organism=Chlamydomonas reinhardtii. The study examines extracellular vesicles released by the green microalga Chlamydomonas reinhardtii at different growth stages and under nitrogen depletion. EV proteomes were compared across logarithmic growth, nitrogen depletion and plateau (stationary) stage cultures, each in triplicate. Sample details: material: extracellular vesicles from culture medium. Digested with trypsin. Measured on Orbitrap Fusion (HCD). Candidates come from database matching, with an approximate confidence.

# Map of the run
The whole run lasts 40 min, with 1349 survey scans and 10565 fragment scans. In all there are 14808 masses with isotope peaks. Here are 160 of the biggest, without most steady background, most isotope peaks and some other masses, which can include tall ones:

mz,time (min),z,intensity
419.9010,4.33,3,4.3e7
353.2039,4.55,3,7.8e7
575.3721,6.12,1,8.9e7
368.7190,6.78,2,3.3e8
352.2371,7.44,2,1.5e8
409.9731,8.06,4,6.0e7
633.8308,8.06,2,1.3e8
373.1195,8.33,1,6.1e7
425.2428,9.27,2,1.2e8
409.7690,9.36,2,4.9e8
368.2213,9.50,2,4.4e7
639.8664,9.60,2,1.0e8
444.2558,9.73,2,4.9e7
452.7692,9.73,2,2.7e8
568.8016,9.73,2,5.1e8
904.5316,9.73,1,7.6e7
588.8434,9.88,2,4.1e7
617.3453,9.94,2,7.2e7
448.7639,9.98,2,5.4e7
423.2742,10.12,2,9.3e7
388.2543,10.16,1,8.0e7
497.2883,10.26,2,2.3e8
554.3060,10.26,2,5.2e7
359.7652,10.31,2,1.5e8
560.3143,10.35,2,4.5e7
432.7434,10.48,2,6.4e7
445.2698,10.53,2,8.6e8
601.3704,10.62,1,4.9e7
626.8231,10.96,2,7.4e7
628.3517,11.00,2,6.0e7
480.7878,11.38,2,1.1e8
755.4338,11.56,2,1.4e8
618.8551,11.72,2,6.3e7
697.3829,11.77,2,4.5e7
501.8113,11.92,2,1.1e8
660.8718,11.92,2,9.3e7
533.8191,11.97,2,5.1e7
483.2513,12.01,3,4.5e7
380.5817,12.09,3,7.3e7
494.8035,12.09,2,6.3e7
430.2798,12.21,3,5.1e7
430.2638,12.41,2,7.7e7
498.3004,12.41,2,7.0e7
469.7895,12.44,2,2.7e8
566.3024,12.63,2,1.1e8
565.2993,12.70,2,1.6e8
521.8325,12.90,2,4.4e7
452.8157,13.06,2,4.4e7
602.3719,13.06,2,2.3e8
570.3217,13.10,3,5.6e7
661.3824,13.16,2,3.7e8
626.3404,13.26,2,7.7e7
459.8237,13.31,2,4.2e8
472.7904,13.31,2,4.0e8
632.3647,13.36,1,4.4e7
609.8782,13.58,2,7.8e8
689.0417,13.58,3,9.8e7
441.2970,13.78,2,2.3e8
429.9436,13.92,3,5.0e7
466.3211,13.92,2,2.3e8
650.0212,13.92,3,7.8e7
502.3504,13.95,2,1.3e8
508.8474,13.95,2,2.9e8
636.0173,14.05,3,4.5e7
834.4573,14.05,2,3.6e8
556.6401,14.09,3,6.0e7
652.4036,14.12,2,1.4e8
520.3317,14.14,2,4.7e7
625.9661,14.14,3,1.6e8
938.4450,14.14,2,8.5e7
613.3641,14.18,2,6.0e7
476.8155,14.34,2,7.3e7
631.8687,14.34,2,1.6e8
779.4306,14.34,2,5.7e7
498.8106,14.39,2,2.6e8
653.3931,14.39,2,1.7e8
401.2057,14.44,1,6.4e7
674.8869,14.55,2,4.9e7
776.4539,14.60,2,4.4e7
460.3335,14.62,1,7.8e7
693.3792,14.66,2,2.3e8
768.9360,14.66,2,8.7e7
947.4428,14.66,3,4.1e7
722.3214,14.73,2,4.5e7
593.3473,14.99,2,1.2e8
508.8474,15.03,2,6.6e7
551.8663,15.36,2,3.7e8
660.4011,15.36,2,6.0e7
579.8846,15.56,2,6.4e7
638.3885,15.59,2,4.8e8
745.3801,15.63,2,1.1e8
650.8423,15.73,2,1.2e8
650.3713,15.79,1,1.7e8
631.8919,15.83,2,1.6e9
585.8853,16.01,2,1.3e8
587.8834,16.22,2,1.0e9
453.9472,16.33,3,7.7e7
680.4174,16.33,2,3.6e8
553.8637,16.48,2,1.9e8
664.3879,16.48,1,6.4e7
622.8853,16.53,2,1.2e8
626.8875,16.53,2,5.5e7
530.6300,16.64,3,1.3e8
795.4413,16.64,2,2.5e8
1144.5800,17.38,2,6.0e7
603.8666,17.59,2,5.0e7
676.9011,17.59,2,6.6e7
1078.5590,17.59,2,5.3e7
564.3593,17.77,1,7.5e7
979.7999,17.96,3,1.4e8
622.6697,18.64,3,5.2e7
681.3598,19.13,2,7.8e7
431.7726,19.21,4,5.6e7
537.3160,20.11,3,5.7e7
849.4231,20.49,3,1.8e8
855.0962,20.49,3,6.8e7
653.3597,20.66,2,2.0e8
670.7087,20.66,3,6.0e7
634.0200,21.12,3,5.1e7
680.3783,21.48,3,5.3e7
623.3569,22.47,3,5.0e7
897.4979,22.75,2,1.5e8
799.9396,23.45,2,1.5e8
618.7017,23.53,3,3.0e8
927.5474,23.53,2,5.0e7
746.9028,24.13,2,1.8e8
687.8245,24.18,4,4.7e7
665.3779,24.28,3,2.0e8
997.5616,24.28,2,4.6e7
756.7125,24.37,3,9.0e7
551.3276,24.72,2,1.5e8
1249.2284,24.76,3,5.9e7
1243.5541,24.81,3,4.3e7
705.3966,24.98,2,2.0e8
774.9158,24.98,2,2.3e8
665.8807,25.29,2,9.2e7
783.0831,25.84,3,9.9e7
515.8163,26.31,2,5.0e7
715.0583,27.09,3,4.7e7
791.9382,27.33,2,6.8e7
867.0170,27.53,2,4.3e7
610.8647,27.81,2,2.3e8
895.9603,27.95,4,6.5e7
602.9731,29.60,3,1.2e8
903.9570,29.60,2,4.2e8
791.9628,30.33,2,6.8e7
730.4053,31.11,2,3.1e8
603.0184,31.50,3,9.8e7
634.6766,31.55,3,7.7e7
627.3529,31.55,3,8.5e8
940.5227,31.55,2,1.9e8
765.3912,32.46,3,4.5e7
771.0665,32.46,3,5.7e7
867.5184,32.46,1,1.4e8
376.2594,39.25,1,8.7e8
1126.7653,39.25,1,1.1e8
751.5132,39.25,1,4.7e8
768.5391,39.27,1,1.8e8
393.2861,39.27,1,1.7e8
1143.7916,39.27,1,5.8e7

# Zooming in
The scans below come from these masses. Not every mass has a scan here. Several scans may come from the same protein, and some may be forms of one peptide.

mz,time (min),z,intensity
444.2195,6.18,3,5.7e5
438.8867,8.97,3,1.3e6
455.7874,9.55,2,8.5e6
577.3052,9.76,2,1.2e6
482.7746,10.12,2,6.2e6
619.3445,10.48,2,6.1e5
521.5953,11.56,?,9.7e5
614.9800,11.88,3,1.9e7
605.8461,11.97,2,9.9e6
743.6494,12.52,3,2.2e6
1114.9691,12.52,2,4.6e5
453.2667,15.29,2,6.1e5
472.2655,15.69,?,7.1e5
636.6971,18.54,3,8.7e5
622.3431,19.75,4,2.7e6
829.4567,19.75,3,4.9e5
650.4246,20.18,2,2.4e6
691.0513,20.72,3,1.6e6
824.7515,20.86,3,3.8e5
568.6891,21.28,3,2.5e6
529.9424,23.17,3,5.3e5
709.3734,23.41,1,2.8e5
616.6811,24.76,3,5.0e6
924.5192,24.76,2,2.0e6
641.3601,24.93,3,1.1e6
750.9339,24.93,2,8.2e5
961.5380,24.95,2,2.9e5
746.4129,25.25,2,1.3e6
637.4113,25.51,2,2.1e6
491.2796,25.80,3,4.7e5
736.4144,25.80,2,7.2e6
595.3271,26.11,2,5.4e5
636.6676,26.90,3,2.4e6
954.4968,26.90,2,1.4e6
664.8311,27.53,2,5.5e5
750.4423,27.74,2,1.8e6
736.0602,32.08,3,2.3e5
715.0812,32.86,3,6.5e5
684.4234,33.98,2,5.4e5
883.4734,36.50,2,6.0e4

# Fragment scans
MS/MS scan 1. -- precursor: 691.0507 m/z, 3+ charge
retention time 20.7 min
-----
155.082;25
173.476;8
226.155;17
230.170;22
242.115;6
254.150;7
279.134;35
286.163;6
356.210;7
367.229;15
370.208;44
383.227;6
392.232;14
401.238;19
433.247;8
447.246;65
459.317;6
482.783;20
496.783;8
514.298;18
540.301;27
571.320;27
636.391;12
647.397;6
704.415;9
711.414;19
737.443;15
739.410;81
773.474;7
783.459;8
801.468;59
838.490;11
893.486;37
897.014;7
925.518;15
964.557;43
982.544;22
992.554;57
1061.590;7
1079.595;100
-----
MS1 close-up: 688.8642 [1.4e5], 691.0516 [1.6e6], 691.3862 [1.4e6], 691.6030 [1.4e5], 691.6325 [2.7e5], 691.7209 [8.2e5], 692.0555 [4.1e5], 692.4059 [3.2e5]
Peak identities:
279.13,y2
636.39,y3
737.44,y4
838.49,y5
925.52,y6
982.54,y7
1079.60,y8
540.30,y8++
367.23,b1
514.30,b2
571.32,b3
286.16,b3++
739.41,b5
370.21,b5++
893.49,b7
447.25,b7++
992.55,b8
496.78,b8++
897.01,b14++
1061.59,y8-H2O
711.41,a5
964.56,a8
155.08,GP internal
242.12,PGS internal
254.15,PGV internal
459.32,TK[TMT6plex] internal
647.40,STTK[TMT6plex] internal
801.47,PGSTTK[TMT6plex] internal
230.17,cleaved tag
Best match: [TMT6plex]-HFGPAPGVPGSTTK[TMT6plex]PY, 0.99

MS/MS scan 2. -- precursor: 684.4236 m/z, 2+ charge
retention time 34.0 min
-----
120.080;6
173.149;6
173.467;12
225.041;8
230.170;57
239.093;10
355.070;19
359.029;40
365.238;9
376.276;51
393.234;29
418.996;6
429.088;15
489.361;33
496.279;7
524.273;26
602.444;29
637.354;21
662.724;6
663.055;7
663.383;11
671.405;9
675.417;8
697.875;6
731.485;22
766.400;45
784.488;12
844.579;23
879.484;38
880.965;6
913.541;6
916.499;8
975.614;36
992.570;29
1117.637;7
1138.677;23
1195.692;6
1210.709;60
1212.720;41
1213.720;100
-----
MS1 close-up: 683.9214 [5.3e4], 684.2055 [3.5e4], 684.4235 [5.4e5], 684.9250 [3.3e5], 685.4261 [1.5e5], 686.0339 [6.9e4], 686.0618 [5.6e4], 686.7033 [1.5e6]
Peak identities:
376.28,y1
489.36,y2
602.44,y3
731.49,y4
844.58,y5
975.61,y6
393.23,b1
524.27,b2
637.35,b3
766.40,b4
879.48,b5
992.57,b6
365.24,a1
496.28,a2
675.42,precursor-H2O++
230.17,cleaved tag
Best match: [TMT6plex]-YMLELLK[TMT6plex], 0.99

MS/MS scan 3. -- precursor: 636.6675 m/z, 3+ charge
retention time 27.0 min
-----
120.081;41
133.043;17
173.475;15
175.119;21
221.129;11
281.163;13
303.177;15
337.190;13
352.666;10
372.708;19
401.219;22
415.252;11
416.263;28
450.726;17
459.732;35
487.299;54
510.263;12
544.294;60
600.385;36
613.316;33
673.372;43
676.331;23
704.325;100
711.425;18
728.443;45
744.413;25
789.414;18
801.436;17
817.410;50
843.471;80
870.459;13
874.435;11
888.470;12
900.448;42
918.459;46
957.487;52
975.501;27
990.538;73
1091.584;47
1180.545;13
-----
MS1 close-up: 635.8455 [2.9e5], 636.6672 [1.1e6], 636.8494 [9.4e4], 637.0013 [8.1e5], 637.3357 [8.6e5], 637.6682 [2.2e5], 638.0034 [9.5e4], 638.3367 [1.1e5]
Peak identities:
175.12,y1
303.18,y2
416.26,y3
487.30,y4
600.39,y5
728.44,y6
843.47,y7
990.54,y8
1091.58,y9
415.25,b3
544.29,b4
704.33,b5
817.41,b6
918.46,b7
1180.55,b9
900.45,b7-H2O
676.33,a5
789.41,a6
120.08,immonium F
133.04,immonium C(cam)
Best match: [TMT6plex]-AGGEC[Carbamidomethyl]LTFDQLALQR, 0.99

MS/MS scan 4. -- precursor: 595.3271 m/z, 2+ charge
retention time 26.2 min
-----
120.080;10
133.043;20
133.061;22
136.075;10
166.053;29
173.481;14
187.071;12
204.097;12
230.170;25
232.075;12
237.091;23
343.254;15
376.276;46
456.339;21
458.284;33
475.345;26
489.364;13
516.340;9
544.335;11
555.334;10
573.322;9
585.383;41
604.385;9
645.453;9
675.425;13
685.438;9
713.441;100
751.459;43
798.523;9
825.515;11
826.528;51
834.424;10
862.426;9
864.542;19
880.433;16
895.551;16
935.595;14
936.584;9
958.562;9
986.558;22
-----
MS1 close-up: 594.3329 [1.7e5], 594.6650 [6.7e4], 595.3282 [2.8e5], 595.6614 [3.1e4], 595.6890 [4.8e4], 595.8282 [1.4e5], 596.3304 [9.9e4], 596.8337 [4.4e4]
Peak identities:
133.06,y1
204.10,y2
343.25,b1
456.34,b2
585.38,b3
713.44,b4
826.53,b5
986.56,b6
187.07,y2-NH3
958.56,a6
133.04,immonium C(cam)
230.17,cleaved tag
Best match: [TMT6plex]-ILEQLC[Carbamidomethyl]AN, 0.99

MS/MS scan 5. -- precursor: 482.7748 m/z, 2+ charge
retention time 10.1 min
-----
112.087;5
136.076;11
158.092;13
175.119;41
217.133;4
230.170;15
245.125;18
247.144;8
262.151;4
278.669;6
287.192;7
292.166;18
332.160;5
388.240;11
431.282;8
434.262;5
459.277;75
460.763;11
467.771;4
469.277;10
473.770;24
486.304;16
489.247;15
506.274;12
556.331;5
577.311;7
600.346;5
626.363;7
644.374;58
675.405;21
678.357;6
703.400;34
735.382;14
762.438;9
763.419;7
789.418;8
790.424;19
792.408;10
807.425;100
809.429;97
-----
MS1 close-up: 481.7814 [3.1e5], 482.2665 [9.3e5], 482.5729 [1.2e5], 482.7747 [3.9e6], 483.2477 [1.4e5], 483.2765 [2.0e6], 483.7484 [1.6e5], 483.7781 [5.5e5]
Peak identities:
175.12,y1
262.15,y2
506.27,y4
577.31,y5
678.36,y6
287.19,b1
388.24,b2
459.28,b3
556.33,b4
703.40,b5
790.42,b6
158.09,y1-NH3
245.13,y2-NH3
489.25,y4-NH3
431.28,a3
675.41,a5
762.44,a6
473.77,precursor-H2O++
332.16,PFS internal
112.09,immonium R-NH3
230.17,cleaved tag
Best match: [TMT6plex]-GTAPFSR, 0.90

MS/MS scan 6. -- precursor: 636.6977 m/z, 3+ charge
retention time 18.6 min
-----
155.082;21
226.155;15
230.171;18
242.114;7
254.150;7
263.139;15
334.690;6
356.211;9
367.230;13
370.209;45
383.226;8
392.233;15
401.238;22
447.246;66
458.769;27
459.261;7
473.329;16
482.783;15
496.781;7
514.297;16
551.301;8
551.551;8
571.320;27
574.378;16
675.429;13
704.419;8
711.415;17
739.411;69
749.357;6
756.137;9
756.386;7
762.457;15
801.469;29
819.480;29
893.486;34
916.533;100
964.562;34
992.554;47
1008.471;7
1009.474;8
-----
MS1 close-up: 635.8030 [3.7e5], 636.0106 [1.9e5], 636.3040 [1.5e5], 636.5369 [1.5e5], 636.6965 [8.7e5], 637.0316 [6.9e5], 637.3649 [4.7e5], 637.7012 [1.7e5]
Relative to scan 1, the neutral mass is about 163.06 Da lighter. Recurring here: that scan's b2, b3, b5, b5++, b7, b7++, b8 and b8++. Moved by the same mass: that scan's y3 to 473.33 (y2 here), y4 to 574.38 (y3 here), y5 to 675.43 (y4 here), y6 to 762.46 (y5 here), y7 to 819.48 (y6 here).
Peak identities:
473.33,y2
574.38,y3
675.43,y4
762.46,y5
819.48,y6
916.53,y7
458.77,y7++
367.23,b1
514.30,b2
571.32,b3
334.69,b4++
739.41,b5
370.21,b5++
893.49,b7
447.25,b7++
992.55,b8
496.78,b8++
801.47,y6-H2O
401.24,y6-H2O++
711.42,a5
964.56,a8
155.08,GP internal
242.11,PGS internal
254.15,PGV internal
230.17,cleaved tag
Best match: [TMT6plex]-HFGPAPGVPGSTTK[TMT6plex]P, 0.99

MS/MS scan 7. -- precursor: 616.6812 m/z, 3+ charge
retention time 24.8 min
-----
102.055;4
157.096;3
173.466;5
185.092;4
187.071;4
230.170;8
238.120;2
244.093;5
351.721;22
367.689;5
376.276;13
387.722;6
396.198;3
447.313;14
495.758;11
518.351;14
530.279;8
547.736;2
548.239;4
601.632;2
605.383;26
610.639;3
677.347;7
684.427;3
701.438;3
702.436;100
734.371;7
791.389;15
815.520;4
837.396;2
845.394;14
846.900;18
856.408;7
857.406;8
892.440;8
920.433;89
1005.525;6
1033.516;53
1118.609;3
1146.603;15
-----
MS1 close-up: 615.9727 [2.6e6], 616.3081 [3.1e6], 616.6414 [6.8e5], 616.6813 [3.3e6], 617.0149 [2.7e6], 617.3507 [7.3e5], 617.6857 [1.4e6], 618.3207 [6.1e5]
Peak identities:
376.28,y1
447.31,y2
518.35,y3
605.38,y4
702.44,y5
351.72,y5++
815.52,y6
530.28,b3
677.35,b4
734.37,b5
791.39,b6
920.43,b7
1033.52,b8
1146.60,b9
684.43,y5-H2O
892.44,a7
1005.53,a8
1118.61,a9
157.10,PS-CO internal
185.09,PS internal
187.07,GE internal
244.09,GGE internal
102.06,immonium E
230.17,cleaved tag
Best match: [TMT6plex]-ANDFGGEIIPSAAK[TMT6plex], 0.99

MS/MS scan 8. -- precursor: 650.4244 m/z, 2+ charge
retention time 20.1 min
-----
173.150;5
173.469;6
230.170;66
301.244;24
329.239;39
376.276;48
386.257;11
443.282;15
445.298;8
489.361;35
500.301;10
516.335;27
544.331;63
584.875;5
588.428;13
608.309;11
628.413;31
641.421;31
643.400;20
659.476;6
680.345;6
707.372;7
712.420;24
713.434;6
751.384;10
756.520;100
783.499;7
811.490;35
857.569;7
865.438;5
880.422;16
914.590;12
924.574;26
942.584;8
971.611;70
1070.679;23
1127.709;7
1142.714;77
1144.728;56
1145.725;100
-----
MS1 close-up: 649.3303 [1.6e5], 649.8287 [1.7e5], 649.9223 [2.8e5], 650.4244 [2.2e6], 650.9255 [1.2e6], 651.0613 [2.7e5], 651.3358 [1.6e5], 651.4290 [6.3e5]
Peak identities:
376.28,y1
489.36,y2
588.43,y3
756.52,y5
857.57,y6
914.59,y7
971.61,y8
329.24,b1
386.26,b2
443.28,b3
544.33,b4
712.42,b6
811.49,b7
924.57,b8
301.24,a1
516.34,a4
783.50,a7
641.42,precursor-H2O++
230.17,cleaved tag
Best match: [TMT6plex]-VGGTPAVLK[TMT6plex], 0.99

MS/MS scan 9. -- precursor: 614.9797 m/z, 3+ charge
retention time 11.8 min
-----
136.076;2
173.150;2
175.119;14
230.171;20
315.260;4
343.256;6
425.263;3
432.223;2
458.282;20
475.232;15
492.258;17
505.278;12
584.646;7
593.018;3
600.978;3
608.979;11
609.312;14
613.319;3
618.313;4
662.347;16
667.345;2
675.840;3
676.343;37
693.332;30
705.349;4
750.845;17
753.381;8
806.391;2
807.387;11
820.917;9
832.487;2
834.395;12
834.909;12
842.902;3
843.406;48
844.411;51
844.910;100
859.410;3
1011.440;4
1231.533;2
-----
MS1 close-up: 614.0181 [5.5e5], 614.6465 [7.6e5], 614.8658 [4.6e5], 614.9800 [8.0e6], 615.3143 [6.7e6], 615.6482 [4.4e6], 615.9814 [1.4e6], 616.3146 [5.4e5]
Peak identities:
175.12,y1
492.26,y4
425.26,y5++
505.28,y6++
613.32,y8++
693.33,y9++
750.85,y10++
343.26,b1
458.28,b2
618.31,b3
705.35,b4
834.40,b5
676.34,b7++
753.38,b9++
834.91,b10++
475.23,y4-NH3
832.49,y5-NH3
667.35,b7-H2O++
315.26,a1
806.39,a5
608.98,precursor-H2O+++
609.31,precursor-NH3+++
136.08,immonium Y
230.17,cleaved tag
Best match: [TMT6plex]-IDC[Carbamidomethyl]SEC[Carbamidomethyl]K[TMT6plex]PGYR, 0.99

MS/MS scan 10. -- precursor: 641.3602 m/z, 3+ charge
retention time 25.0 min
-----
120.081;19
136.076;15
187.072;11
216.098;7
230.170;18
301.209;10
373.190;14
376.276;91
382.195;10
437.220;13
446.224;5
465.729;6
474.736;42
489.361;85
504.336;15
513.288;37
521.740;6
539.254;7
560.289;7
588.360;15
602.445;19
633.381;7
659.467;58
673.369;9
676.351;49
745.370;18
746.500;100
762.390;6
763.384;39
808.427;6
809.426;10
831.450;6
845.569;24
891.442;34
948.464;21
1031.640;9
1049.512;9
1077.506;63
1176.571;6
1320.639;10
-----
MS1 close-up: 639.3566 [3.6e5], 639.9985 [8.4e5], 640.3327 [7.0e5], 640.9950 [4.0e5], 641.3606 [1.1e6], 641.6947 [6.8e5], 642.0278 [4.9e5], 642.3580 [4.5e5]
Peak identities:
376.28,y1
489.36,y2
602.45,y3
659.47,y4
746.50,y5
845.57,y6
1031.64,y8
301.21,b1
513.29,b3
676.35,b4
763.38,b5
891.44,b6
948.46,b7
1077.51,b8
1176.57,b9
1320.64,b11
745.37,b5-H2O
1049.51,a8
187.07,GE internal
216.10,SQ internal
136.08,immonium Y
230.17,cleaved tag
Best match: [TMT6plex]-APDYSQGEVSGLLK[TMT6plex], 0.99

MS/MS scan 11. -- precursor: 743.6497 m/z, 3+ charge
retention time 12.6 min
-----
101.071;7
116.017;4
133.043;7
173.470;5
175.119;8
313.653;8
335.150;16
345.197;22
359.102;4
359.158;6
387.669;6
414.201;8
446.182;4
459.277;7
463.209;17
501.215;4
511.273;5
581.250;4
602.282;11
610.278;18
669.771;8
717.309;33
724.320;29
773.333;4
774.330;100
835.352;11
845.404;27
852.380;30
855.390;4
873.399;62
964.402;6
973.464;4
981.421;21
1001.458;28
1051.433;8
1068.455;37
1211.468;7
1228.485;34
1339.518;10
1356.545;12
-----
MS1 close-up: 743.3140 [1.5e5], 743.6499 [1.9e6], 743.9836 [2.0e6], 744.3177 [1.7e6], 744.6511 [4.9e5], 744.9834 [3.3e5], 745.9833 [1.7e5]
Peak identities:
175.12,y1
335.15,y2
463.21,y3
610.28,y4
724.32,y5
852.38,y6
981.42,y7
1068.46,y8
1228.49,y9
1356.55,y10
345.20,b1
602.28,b3
717.31,b4
774.33,b5
873.40,b6
1001.46,b7
446.18,y3-NH3
835.35,y6-NH3
964.40,y7-NH3
1051.43,y8-NH3
1211.47,y9-NH3
1339.52,y10-NH3
669.77,y10-H2O++
855.39,b6-H2O
845.40,a6
973.46,a7
101.07,immonium Q
133.04,immonium C(cam)
Best match: [TMT6plex]-DPC[Carbamidomethyl]DGVQC[Carbamidomethyl]SEQNFQC[Carbamidomethyl]R, 0.99

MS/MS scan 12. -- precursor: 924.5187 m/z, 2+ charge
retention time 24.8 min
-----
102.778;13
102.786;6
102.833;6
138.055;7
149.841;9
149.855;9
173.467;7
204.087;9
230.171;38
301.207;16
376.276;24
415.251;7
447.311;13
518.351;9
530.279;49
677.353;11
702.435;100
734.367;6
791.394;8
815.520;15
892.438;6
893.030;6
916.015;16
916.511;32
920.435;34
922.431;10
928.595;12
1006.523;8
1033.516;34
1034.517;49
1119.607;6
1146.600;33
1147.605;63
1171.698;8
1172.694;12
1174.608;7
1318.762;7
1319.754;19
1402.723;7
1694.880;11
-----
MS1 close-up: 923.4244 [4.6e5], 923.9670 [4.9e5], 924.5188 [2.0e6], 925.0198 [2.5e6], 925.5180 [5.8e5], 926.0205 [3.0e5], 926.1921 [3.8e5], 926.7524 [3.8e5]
The same neutral mass as scan 7, in a different charge state and at about the same time. Shared peaks include that scan's b7, b8, b9, y1, y2, y3, y5 and y6.
Peak identities:
376.28,y1
447.31,y2
518.35,y3
702.44,y5
815.52,y6
928.60,y7
1171.70,y10
1318.76,y11
301.21,b1
415.25,b2
530.28,b3
677.35,b4
734.37,b5
791.39,b6
920.44,b7
1033.52,b8
1146.60,b9
892.44,a7
230.17,cleaved tag
Best match: [TMT6plex]-ANDFGGEIIPSAAK[TMT6plex], 0.99

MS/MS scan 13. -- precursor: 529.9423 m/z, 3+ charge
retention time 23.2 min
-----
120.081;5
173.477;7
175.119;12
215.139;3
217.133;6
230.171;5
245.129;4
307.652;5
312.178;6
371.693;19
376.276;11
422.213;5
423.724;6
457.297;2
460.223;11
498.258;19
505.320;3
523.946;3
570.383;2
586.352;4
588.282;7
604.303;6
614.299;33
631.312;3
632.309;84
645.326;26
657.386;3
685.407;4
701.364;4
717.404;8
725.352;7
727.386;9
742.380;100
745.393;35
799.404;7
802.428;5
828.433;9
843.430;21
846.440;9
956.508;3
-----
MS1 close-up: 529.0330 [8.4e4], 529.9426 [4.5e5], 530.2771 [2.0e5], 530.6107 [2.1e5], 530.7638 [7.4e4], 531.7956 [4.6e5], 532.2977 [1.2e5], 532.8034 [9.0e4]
Peak identities:
175.12,y1
312.18,y2
498.26,y3
645.33,y4
742.38,y5
371.69,y5++
843.43,y6
422.21,y6++
956.51,y7
460.22,b2
632.31,b4
745.39,b5
846.44,b6
725.35,y5-NH3
614.30,b4-H2O
727.39,b5-H2O
828.43,b6-H2O
717.40,a5
215.14,TI internal
217.13,PF-CO internal
245.13,PF internal
120.08,immonium F
230.17,cleaved tag
Best match: [TMT6plex]-DDATITPFWHR, 0.99

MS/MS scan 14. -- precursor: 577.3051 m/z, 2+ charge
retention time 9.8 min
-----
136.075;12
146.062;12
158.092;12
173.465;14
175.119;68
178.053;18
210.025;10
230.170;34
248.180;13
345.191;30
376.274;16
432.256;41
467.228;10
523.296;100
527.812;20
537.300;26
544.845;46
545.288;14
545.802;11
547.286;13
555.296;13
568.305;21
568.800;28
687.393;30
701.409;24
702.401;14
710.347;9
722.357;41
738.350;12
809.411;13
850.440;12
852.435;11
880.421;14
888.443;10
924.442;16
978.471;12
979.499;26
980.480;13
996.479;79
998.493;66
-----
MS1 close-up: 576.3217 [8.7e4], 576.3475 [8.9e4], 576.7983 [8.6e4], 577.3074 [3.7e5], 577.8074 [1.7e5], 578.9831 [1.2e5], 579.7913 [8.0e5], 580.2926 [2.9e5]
Peak identities:
175.12,y1
432.26,y4
547.29,y5
710.35,y6
809.41,y7
345.19,b1
722.36,b4
880.42,b6
979.50,b7
158.09,y1-NH3
852.44,a6
568.31,precursor-H2O++
568.80,precursor-NH3++
136.08,immonium Y
230.17,cleaved tag
Best match: [TMT6plex]-DVYN[Deamidated]GTVR, 0.99

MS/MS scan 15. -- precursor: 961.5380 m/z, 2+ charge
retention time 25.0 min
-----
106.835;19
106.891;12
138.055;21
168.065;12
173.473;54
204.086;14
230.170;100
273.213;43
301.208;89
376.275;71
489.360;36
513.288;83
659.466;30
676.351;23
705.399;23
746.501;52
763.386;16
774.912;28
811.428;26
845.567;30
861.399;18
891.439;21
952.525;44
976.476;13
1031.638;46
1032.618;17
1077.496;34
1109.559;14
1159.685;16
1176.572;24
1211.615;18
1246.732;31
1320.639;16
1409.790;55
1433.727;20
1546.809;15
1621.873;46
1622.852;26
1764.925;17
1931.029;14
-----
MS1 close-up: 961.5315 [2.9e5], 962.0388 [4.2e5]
The same neutral mass as scan 10, at another charge and at about the same time. Shared peaks include that scan's b9, b11, y1, y2, y4, y5, y6 and y8.
Peak identities:
376.28,y1
489.36,y2
659.47,y4
746.50,y5
845.57,y6
1031.64,y8
1159.69,y9
1246.73,y10
1409.79,y11
705.40,y11++
1621.87,y13
811.43,y13++
301.21,b1
513.29,b3
676.35,b4
763.39,b5
891.44,b6
1077.50,b8
1176.57,b9
1320.64,b11
1433.73,b12
1546.81,b13
273.21,a1
952.53,precursor-H2O++
230.17,cleaved tag
Best match: [TMT6plex]-APDYSQGEVSGLLK[TMT6plex], 0.99

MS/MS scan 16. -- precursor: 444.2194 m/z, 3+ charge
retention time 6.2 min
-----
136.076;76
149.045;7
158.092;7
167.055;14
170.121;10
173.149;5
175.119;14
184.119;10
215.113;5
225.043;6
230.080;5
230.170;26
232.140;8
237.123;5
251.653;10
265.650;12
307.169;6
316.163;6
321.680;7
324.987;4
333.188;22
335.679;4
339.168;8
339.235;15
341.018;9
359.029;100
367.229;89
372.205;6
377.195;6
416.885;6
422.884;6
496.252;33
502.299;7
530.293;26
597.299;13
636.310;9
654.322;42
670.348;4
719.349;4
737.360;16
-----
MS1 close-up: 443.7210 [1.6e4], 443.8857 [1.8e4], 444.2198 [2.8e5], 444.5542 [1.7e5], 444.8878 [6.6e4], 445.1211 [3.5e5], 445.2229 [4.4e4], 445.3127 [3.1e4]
Peak identities:
175.12,y1
232.14,y2
333.19,y3
496.25,y4
597.30,y5
654.32,y6
367.23,b1
184.12,b1++
530.29,b2
265.65,b2++
339.17,b3++
158.09,y1-NH3
215.11,y2-NH3
316.16,y3-NH3
636.31,y6-H2O
737.36,y7-CH4SO
670.35,b4-CH4SO
339.24,a1
502.30,a2
422.88,precursor-CH4SO+++
136.08,immonium Y
230.17,cleaved tag
Best match: [TMT6plex]-HYM[Oxidation]GTYTGR, 0.99

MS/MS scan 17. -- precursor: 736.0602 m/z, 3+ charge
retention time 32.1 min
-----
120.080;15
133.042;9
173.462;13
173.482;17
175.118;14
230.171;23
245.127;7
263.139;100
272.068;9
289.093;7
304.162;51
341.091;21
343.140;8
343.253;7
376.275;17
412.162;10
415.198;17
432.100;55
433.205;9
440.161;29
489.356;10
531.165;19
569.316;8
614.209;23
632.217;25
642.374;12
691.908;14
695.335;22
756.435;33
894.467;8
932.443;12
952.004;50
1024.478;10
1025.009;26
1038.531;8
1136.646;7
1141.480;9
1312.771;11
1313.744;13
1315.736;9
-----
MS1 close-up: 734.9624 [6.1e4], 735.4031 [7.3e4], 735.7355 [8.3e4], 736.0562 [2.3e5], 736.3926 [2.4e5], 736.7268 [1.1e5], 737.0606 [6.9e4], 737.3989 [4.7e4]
Peak identities:
175.12,y1
304.16,y2
932.44,y16++
343.25,b1
642.37,b10++
691.91,b11++
756.44,b12++
952.00,b15++
120.08,immonium F
230.17,cleaved tag
Best match: [TMT6plex]-IGPRPPAFAFVEFEDER, 0.90

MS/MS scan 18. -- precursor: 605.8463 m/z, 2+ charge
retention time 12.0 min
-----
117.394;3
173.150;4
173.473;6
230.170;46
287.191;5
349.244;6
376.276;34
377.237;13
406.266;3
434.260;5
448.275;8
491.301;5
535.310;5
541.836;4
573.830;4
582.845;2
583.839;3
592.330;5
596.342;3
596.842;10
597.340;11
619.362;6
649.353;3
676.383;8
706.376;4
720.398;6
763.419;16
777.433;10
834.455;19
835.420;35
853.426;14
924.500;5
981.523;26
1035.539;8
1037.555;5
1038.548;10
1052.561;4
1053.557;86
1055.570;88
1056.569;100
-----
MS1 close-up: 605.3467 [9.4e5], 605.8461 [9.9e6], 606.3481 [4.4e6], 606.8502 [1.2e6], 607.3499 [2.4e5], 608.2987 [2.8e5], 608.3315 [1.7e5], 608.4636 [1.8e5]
Peak identities:
376.28,y1
491.30,y2
619.36,y4
676.38,y5
763.42,y6
834.46,y7
377.24,b1
448.28,b2
535.31,b3
592.33,b4
649.35,b5
720.40,b6
835.42,b7
349.24,a1
596.84,precursor-H2O++
597.34,precursor-NH3++
230.17,cleaved tag
Best match: [TMT6plex]-FASGGADK[TMT6plex], 0.99

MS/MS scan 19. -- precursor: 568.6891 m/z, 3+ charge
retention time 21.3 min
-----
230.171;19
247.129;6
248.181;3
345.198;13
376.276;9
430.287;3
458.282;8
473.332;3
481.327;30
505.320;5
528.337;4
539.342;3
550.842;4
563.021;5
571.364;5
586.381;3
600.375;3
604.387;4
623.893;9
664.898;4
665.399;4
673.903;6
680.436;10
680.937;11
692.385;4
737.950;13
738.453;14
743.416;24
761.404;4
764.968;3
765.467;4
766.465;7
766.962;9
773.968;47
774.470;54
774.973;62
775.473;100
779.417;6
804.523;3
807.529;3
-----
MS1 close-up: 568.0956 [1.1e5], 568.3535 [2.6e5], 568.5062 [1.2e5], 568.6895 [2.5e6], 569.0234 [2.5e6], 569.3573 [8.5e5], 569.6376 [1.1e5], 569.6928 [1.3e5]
Peak identities:
376.28,y1
505.32,y2
604.39,y3
481.33,y4++
623.89,y7++
680.44,y8++
345.20,b1
458.28,b2
571.36,b3
743.42,b5
550.84,b6++
600.38,b7++
664.90,b8++
586.38,y3-H2O
430.29,a2
230.17,cleaved tag
665.40,b8++ isotope
680.94,y8++ isotope
Best match: [TMT6plex]-DILGDK[TMT6plex]VEK[TMT6plex], 0.99

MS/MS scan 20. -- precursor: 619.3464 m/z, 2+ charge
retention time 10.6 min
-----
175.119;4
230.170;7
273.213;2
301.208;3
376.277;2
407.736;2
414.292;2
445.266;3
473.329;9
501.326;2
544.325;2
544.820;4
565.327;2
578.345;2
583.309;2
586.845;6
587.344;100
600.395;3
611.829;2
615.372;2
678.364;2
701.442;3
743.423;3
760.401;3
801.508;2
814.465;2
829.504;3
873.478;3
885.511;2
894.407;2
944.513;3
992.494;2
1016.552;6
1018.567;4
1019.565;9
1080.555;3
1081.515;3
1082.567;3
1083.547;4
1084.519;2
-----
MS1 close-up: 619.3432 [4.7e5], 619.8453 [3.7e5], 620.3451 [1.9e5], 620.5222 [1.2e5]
Peak identities:
175.12,y1
301.21,b1
414.29,b2
501.33,b3
600.40,b4
701.44,b5
829.50,b6
760.40,y7-CH4SO
873.48,y8-CH4SO
273.21,a1
473.33,a3
801.51,a6
587.34,precursor-CH4SO++
230.17,cleaved tag
Best match: [TMT6plex]-AISVTQM[Oxidation]SR, 0.90

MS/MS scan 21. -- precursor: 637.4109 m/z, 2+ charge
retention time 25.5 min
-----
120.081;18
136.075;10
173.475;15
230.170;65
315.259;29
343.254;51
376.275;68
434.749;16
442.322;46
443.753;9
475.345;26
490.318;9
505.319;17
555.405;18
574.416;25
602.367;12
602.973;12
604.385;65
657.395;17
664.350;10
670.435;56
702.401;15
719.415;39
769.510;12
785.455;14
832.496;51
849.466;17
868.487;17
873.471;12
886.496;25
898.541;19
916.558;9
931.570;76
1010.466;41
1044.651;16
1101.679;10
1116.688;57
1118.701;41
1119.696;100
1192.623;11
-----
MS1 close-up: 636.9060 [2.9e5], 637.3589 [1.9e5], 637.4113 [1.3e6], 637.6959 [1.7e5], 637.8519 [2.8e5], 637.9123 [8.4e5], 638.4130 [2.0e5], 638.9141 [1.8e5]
Peak identities:
376.28,y1
505.32,y2
604.39,y3
719.42,y4
832.50,y5
931.57,y6
343.25,b1
442.32,b2
555.41,b3
670.44,b4
769.51,b5
898.54,b6
315.26,a1
230.17,cleaved tag
Best match: [TMT6plex]-IVIDVEK[TMT6plex], 0.99

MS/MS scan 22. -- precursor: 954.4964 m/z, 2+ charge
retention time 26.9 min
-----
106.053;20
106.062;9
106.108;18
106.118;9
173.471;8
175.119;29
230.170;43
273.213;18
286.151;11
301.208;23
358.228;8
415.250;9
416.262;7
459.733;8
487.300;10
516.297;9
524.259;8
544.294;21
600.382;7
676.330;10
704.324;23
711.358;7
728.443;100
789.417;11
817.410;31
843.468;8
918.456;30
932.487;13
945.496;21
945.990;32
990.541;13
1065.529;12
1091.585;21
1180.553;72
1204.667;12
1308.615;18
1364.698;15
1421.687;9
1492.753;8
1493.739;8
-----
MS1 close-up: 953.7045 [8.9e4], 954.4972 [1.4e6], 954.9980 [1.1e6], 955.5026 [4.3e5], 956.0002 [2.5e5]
The same neutral mass as scan 3, at another charge and at about the same time. Shared peaks include scan 3's y1, y3, y4, y5, y6, y7, y8 and y9.
Peak identities:
175.12,y1
416.26,y3
487.30,y4
600.38,y5
728.44,y6
843.47,y7
990.54,y8
1091.59,y9
1204.67,y10
1364.70,y11
1493.74,y12
301.21,b1
358.23,b2
415.25,b3
544.29,b4
704.32,b5
817.41,b6
918.46,b7
1065.53,b8
1180.55,b9
1308.62,b10
1421.69,b11
286.15,y2-NH3
273.21,a1
516.30,a4
676.33,a5
789.42,a6
945.50,precursor-H2O++
945.99,precursor-NH3++
230.17,cleaved tag
Best match: [TMT6plex]-AGGEC[Carbamidomethyl]LTFDQLALQR, 0.99

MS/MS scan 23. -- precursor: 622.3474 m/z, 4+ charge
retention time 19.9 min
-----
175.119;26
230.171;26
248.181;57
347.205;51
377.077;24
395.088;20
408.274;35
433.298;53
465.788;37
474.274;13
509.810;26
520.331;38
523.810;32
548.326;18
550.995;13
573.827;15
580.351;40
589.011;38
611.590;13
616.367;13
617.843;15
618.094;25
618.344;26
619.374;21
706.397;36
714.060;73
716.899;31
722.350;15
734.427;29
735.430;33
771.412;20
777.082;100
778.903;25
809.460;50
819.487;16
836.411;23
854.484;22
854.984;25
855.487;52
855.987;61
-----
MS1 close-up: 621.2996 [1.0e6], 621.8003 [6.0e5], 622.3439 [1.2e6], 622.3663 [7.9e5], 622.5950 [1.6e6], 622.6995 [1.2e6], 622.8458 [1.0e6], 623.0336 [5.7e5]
Peak identities:
175.12,y1
347.21,y3
722.35,y6
778.90,y11++
836.41,y12++
408.27,b3++
465.79,b4++
573.83,b6++
551.00,b8+++
589.01,b9+++
714.06,b12+++
617.84,precursor-H2O++++
618.09,precursor-NH3++++
619.37,FK[TMT6plex]N internal
230.17,cleaved tag
618.34,precursor-NH3++++ isotope
Best match: [TMT6plex]-K[TMT6plex]LDDSEFK[TMT6plex]NPYDTAR, 0.90

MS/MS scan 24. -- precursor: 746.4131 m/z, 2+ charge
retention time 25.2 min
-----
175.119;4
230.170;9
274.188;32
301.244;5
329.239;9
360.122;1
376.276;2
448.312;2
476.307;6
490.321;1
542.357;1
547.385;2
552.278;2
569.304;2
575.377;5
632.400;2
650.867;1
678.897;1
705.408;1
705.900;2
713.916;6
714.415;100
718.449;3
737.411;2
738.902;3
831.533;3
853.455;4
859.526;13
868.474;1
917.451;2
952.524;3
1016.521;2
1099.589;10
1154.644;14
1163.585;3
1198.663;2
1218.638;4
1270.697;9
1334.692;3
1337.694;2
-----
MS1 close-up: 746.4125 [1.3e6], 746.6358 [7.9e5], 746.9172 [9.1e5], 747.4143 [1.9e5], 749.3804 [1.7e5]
Peak identities:
175.12,y1
274.19,y2
917.45,y8
1016.52,y9
1163.59,y10
329.24,b1
476.31,b2
575.38,b3
632.40,b4
859.53,b6
1218.64,b9
569.30,y5-CH4SO
853.46,y8-CH4SO
952.52,y9-CH4SO
1099.59,y10-CH4SO
1154.64,b9-CH4SO
301.24,a1
448.31,a2
547.39,a3
831.53,a6
714.42,precursor-CH4SO++
737.41,precursor-H2O++
360.12,PM[Oxidation]D internal
230.17,cleaved tag
Best match: [TMT6plex]-VFVGNLPM[Oxidation]DVR, 0.99

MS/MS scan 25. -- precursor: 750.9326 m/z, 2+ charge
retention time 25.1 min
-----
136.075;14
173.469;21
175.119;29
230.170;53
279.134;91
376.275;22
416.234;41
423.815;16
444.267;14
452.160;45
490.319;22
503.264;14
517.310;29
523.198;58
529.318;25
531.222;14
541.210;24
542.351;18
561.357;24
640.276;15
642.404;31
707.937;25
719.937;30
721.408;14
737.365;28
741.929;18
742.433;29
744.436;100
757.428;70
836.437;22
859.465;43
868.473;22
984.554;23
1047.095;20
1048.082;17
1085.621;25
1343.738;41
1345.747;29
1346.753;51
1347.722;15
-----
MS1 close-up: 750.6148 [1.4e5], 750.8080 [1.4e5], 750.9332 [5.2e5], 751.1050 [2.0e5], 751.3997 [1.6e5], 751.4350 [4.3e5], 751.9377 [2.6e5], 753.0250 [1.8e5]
Peak identities:
175.12,y1
517.31,y5
744.44,y7
859.47,y8
1085.62,y10
416.23,b2
529.32,b3
642.40,b4
757.43,b5
984.55,b7
741.93,precursor-H2O++
230.17,cleaved tag
742.43,precursor-H2O++ isotope
Best match: [TMT6plex]-ADLIN[Deamidated]NLGTIAR, 0.99

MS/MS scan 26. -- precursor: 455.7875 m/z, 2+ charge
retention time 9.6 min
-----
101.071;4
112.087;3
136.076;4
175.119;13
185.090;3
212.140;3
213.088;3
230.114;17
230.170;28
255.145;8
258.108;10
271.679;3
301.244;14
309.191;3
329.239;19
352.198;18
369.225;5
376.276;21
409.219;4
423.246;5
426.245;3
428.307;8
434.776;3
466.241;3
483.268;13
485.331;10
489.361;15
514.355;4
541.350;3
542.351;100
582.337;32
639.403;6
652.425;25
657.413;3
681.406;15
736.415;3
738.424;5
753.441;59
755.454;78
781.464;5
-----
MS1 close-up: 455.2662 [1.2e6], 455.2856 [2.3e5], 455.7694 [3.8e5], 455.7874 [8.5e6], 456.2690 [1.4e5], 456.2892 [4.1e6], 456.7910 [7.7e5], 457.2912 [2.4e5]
Peak identities:
175.12,y1
369.23,y3
426.25,y4
483.27,y5
582.34,y6
329.24,b1
428.31,b2
485.33,b3
542.35,b4
639.40,b5
255.15,y2-NH3
352.20,y3-NH3
409.22,y4-NH3
466.24,y5-NH3
301.24,a1
514.36,a4
112.09,immonium R-NH3
230.17,cleaved tag
Best match: [TMT6plex]-VVGGPPR, 0.95

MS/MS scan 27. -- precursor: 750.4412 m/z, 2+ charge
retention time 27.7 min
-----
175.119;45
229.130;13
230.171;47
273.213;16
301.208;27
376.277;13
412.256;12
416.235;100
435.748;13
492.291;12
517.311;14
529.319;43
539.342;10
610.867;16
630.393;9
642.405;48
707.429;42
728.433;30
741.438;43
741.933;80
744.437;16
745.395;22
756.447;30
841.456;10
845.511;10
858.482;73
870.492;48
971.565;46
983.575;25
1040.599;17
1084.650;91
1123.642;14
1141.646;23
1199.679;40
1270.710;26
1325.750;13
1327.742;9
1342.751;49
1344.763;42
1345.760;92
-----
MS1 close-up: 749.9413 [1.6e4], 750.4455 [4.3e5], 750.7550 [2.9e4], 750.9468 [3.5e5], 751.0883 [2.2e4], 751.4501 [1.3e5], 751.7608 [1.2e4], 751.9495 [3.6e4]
Compared with scan 25, this peptide measures about 0.98 Da lighter. The peaks in common include scan 25's b2, b3, b4, y1, y5 and y7. Moved by the same mass: scan 25's b5 to 756.45, b7 to 983.58, y8 to 858.48, y10 to 1084.65.
Peak identities:
175.12,y1
517.31,y5
630.39,y6
744.44,y7
858.48,y8
971.57,y9
1084.65,y10
1199.68,y11
301.21,b1
416.24,b2
529.32,b3
642.41,b4
756.45,b5
870.49,b6
983.58,b7
1040.60,b8
1141.65,b9
229.13,y2-NH3
841.46,y8-NH3
1123.64,b9-H2O
273.21,a1
741.44,precursor-H2O++
741.93,precursor-NH3++
230.17,cleaved tag
Best match: [TMT6plex]-ADLINNLGTIAR, 0.99

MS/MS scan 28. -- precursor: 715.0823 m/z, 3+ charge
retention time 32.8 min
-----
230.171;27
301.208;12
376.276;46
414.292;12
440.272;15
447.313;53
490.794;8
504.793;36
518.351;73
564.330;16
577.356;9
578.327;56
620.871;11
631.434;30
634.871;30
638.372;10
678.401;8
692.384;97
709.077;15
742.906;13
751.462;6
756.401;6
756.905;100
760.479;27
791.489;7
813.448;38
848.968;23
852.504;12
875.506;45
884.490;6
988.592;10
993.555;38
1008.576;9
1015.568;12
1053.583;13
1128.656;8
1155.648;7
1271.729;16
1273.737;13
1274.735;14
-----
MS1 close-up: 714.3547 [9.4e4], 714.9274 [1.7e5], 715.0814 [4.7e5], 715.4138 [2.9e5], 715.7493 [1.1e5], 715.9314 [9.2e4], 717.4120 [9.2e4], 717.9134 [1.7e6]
Peak identities:
376.28,y1
447.31,y2
518.35,y3
631.43,y4
760.48,y5
875.51,y6
988.59,y7
440.27,b3++
1008.58,b4
504.79,b4++
1155.65,b5
578.33,b5++
634.87,b6++
692.38,b7++
756.91,b8++
813.45,b9++
848.97,b10++
884.49,b11++
709.08,precursor-H2O+++
230.17,cleaved tag
Best match: [TMT6plex]-K[TMT6plex]YEEFIDELAAK[TMT6plex], 0.99

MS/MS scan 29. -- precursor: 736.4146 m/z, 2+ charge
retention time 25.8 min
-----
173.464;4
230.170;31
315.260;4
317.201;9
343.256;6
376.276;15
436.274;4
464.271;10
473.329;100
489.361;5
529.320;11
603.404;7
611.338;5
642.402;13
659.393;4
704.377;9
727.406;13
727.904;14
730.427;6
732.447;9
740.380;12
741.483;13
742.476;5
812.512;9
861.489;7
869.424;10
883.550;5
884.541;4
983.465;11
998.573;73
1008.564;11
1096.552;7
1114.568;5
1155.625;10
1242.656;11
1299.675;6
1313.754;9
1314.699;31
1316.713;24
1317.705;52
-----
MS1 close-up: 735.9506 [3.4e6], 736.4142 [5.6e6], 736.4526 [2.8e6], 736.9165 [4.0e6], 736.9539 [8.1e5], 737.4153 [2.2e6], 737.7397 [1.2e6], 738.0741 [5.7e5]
Peak identities:
376.28,y1
489.36,y2
603.40,y3
732.45,y4
861.49,y5
1008.56,y6
1155.63,y7
317.20,b1
464.27,b2
611.34,b3
740.38,b4
869.42,b5
983.47,b6
1096.55,b7
436.27,a2
727.41,precursor-H2O++
727.90,precursor-NH3++
230.17,cleaved tag
Best match: [TMT6plex]-SFFEENLK[TMT6plex], 0.99

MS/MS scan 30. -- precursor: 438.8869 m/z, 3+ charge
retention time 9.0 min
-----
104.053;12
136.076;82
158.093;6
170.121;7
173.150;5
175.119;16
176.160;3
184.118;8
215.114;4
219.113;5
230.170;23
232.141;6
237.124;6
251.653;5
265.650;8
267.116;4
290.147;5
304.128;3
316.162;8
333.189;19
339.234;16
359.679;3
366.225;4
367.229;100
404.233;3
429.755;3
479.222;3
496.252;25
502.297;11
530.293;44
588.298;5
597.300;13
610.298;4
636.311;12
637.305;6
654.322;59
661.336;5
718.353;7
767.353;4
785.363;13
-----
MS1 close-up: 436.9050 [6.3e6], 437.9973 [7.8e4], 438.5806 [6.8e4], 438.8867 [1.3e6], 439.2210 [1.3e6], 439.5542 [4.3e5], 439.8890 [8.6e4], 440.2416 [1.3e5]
Relative to scan 16, the neutral mass is about 16.00 Da lighter. Shared peaks include scan 16's b2, b2++, y1, y2, y3, y4, y5 and y6.
Peak identities:
175.12,y1
232.14,y2
333.19,y3
496.25,y4
597.30,y5
654.32,y6
785.36,y7
367.23,b1
184.12,b1++
530.29,b2
265.65,b2++
661.34,b3
718.35,b4
359.68,b4++
158.09,y1-NH3
215.11,y2-NH3
316.16,y3-NH3
479.22,y4-NH3
290.15,y5-H2O++
636.31,y6-H2O
767.35,y7-H2O
339.23,a1
502.30,a2
104.05,immonium M
136.08,immonium Y
230.17,cleaved tag
Best match: [TMT6plex]-HYMGTYTGR, 0.99

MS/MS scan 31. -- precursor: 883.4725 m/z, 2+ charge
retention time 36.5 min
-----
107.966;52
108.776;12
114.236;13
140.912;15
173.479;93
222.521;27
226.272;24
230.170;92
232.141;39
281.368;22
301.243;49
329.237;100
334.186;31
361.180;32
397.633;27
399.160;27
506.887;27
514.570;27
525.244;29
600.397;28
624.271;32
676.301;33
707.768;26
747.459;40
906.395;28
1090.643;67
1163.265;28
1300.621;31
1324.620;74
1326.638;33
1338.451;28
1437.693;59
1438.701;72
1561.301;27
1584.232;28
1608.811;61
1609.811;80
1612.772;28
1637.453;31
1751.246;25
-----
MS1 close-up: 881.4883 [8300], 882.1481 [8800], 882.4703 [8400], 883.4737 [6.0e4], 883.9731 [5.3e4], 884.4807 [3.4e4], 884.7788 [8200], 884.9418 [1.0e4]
Peak identities:
232.14,y2
361.18,y3
676.30,y5
906.40,y7
1324.62,y11
1437.69,y12
329.24,b1
600.40,b4
747.46,b5
1090.64,b8
301.24,a1
230.17,cleaved tag
1438.70,y12 isotope
Best match: [TMT6plex]-VLGTFITEWEEGR, 0.95

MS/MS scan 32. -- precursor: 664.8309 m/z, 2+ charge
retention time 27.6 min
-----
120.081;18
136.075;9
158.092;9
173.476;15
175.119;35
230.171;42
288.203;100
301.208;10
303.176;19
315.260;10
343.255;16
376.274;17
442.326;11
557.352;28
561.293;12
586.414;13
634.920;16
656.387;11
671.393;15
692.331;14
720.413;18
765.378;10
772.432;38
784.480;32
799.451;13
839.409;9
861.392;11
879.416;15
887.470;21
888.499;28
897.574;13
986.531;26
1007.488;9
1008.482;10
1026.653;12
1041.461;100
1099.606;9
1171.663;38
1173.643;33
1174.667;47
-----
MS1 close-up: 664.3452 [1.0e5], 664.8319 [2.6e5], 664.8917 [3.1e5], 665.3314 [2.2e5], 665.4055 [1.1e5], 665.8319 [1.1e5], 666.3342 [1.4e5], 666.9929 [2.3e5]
Peak identities:
175.12,y1
288.20,y2
301.21,b1
561.29,b3
692.33,b4
839.41,b5
1041.46,b7
158.09,y1-NH3
120.08,immonium F
230.17,cleaved tag
Best match: [TMT6plex]-AMEMFSDLR, 0.99

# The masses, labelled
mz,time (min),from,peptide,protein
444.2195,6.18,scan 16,[TMT6plex]-HYM[Oxidation]GTYTGR,EGF-like domain-containing protein (A0A2K3D287)
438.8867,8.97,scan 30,[TMT6plex]-HYMGTYTGR,EGF-like domain-containing protein (A0A2K3D287)
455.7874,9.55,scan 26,[TMT6plex]-VVGGPPR,IFT122
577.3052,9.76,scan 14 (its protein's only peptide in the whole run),[TMT6plex]-DVYN[Deamidated]GTVR,Kinesin-like protein KIN-8B (A0A2K3D1C7) (rests on one peptide)
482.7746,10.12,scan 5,[TMT6plex]-GTAPFSR,IFT122
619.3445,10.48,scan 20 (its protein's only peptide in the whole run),[TMT6plex]-AISVTQM[Oxidation]SR,threonine--tRNA ligase (A0A2K3DNH7) (rests on one peptide)
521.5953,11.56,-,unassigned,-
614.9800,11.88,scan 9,[TMT6plex]-IDC[Carbamidomethyl]SEC[Carbamidomethyl]K[TMT6plex]PGYR,EGF-like domain-containing protein (A0A2K3D287)
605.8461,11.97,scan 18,[TMT6plex]-FASGGADK[TMT6plex],IFT122
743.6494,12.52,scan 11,[TMT6plex]-DPC[Carbamidomethyl]DGVQC[Carbamidomethyl]SEQNFQC[Carbamidomethyl]R,EGF-like domain-containing protein (A0A2K3D287)
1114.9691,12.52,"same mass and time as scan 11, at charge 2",[TMT6plex]-DPC[Carbamidomethyl]DGVQC[Carbamidomethyl]SEQNFQC[Carbamidomethyl]R,EGF-like domain-containing protein (A0A2K3D287)
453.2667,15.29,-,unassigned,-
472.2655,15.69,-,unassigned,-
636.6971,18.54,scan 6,[TMT6plex]-HFGPAPGVPGSTTK[TMT6plex]P,Large ribosomal subunit protein uL15/eL18 domain-containing protein (A8IKZ2)
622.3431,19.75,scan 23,[TMT6plex]-K[TMT6plex]LDDSEFK[TMT6plex]NPYDTAR,RRM domain-containing protein (A8HQ72)
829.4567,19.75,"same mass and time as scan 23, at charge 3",[TMT6plex]-K[TMT6plex]LDDSEFK[TMT6plex]NPYDTAR,RRM domain-containing protein (A8HQ72)
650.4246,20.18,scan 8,[TMT6plex]-VGGTPAVLK[TMT6plex],dihydroxy-acid dehydratase (A8IX80)
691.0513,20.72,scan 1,[TMT6plex]-HFGPAPGVPGSTTK[TMT6plex]PY,Large ribosomal subunit protein uL15/eL18 domain-containing protein (A8IKZ2)
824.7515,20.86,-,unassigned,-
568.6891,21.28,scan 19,[TMT6plex]-DILGDK[TMT6plex]VEK[TMT6plex],Histidine kinase/HSP90-like ATPase domain-containing protein (A8J1U1)
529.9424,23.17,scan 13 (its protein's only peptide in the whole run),[TMT6plex]-DDATITPFWHR,Uncharacterized protein (A0A2K3D025) (rests on one peptide)
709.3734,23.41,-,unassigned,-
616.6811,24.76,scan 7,[TMT6plex]-ANDFGGEIIPSAAK[TMT6plex],Glucose-1-phosphate adenylyltransferase (A0A2K3CZF3)
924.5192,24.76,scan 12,[TMT6plex]-ANDFGGEIIPSAAK[TMT6plex],Glucose-1-phosphate adenylyltransferase (A0A2K3CZF3)
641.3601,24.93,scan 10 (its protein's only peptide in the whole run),[TMT6plex]-APDYSQGEVSGLLK[TMT6plex],FAD-binding FR-type domain-containing protein (A0A2K3D8R9) (rests on one peptide)
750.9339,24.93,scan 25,[TMT6plex]-ADLIN[Deamidated]NLGTIAR,Histidine kinase/HSP90-like ATPase domain-containing protein (A8J1U1)
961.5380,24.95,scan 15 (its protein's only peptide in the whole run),[TMT6plex]-APDYSQGEVSGLLK[TMT6plex],FAD-binding FR-type domain-containing protein (A0A2K3D8R9) (rests on one peptide)
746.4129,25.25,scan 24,[TMT6plex]-VFVGNLPM[Oxidation]DVR,RRM domain-containing protein (A8HQ72)
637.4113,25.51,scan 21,[TMT6plex]-IVIDVEK[TMT6plex],dihydroxy-acid dehydratase (A8IX80)
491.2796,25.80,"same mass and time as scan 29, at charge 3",[TMT6plex]-SFFEENLK[TMT6plex],Glucose-1-phosphate adenylyltransferase (A0A2K3CZF3)
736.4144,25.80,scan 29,[TMT6plex]-SFFEENLK[TMT6plex],Glucose-1-phosphate adenylyltransferase (A0A2K3CZF3)
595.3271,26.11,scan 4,[TMT6plex]-ILEQLC[Carbamidomethyl]AN,IFT122
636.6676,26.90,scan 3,[TMT6plex]-AGGEC[Carbamidomethyl]LTFDQLALQR,Large ribosomal subunit protein uL15/eL18 domain-containing protein (A8IKZ2)
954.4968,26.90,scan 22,[TMT6plex]-AGGEC[Carbamidomethyl]LTFDQLALQR,Large ribosomal subunit protein uL15/eL18 domain-containing protein (A8IKZ2)
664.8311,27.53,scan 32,[TMT6plex]-AMEMFSDLR,IFT122
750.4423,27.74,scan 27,[TMT6plex]-ADLINNLGTIAR,Histidine kinase/HSP90-like ATPase domain-containing protein (A8J1U1)
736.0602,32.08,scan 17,[TMT6plex]-IGPRPPAFAFVEFEDER,RRM domain-containing protein (A8HQ72)
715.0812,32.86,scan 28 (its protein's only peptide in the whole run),[TMT6plex]-K[TMT6plex]YEEFIDELAAK[TMT6plex],prolycopene isomerase (A0A2K3CSZ6) (rests on one peptide)
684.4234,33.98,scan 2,[TMT6plex]-YMLELLK[TMT6plex],dihydroxy-acid dehydratase (A8IX80)
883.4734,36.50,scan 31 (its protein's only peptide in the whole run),[TMT6plex]-VLGTFITEWEEGR,Cytosolic endo-beta-N-acetylglucosaminidase TIM barrel domain-containing protein (A0A2K3D0F9) (rests on one peptide)

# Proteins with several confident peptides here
- Scans 1, 3, 6 and 22: 3 peptides of Large ribosomal subunit protein uL15/eL18 domain-containing protein (CHLRE_12g512600v5, A8IKZ2). These scans cover residues 115-129 and 150-165 of its 187 residues.
- Scans 2, 8 and 21: 3 peptides of dihydroxy-acid dehydratase (CHLRE_03g206600v5, A8IX80). These scans cover residues 284-290, 367-375 and 549-555 of its 604 residues.
- Scans 4, 5, 18, 26 and 32: 5 peptides of Intraflagellar transport protein 122 homolog (IFT122, H9CTG6). These scans cover residues 74-81, 419-425, 662-670, 843-850 and 1179-1185 of its 1239 residues.
- Scans 7, 12 and 29: 2 peptides of Glucose-1-phosphate adenylyltransferase (CHLRE_13g567950v5, A0A2K3CZF3). These scans cover residues 314-327 and 348-355 of its 512 residues.
- Scans 9, 11, 16 and 30: 3 peptides of EGF-like domain-containing protein (CHLRE_12g489300v5, A0A2K3D287). These scans cover residues 45-55, 155-163 and 458-473 of its 1063 residues.
- Scans 17, 23 and 24: 3 peptides of RRM domain-containing protein (CHLRE_01g026450v5, A8HQ72). These scans cover residues 6-16, 37-53 and 225-239 of its 338 residues.
- Scans 19, 25 and 27: 2 peptides of Histidine kinase/HSP90-like ATPase domain-containing protein (CHLRE_09g386750v5, A8J1U1). These scans cover residues 91-102 and 550-558 of its 705 residues.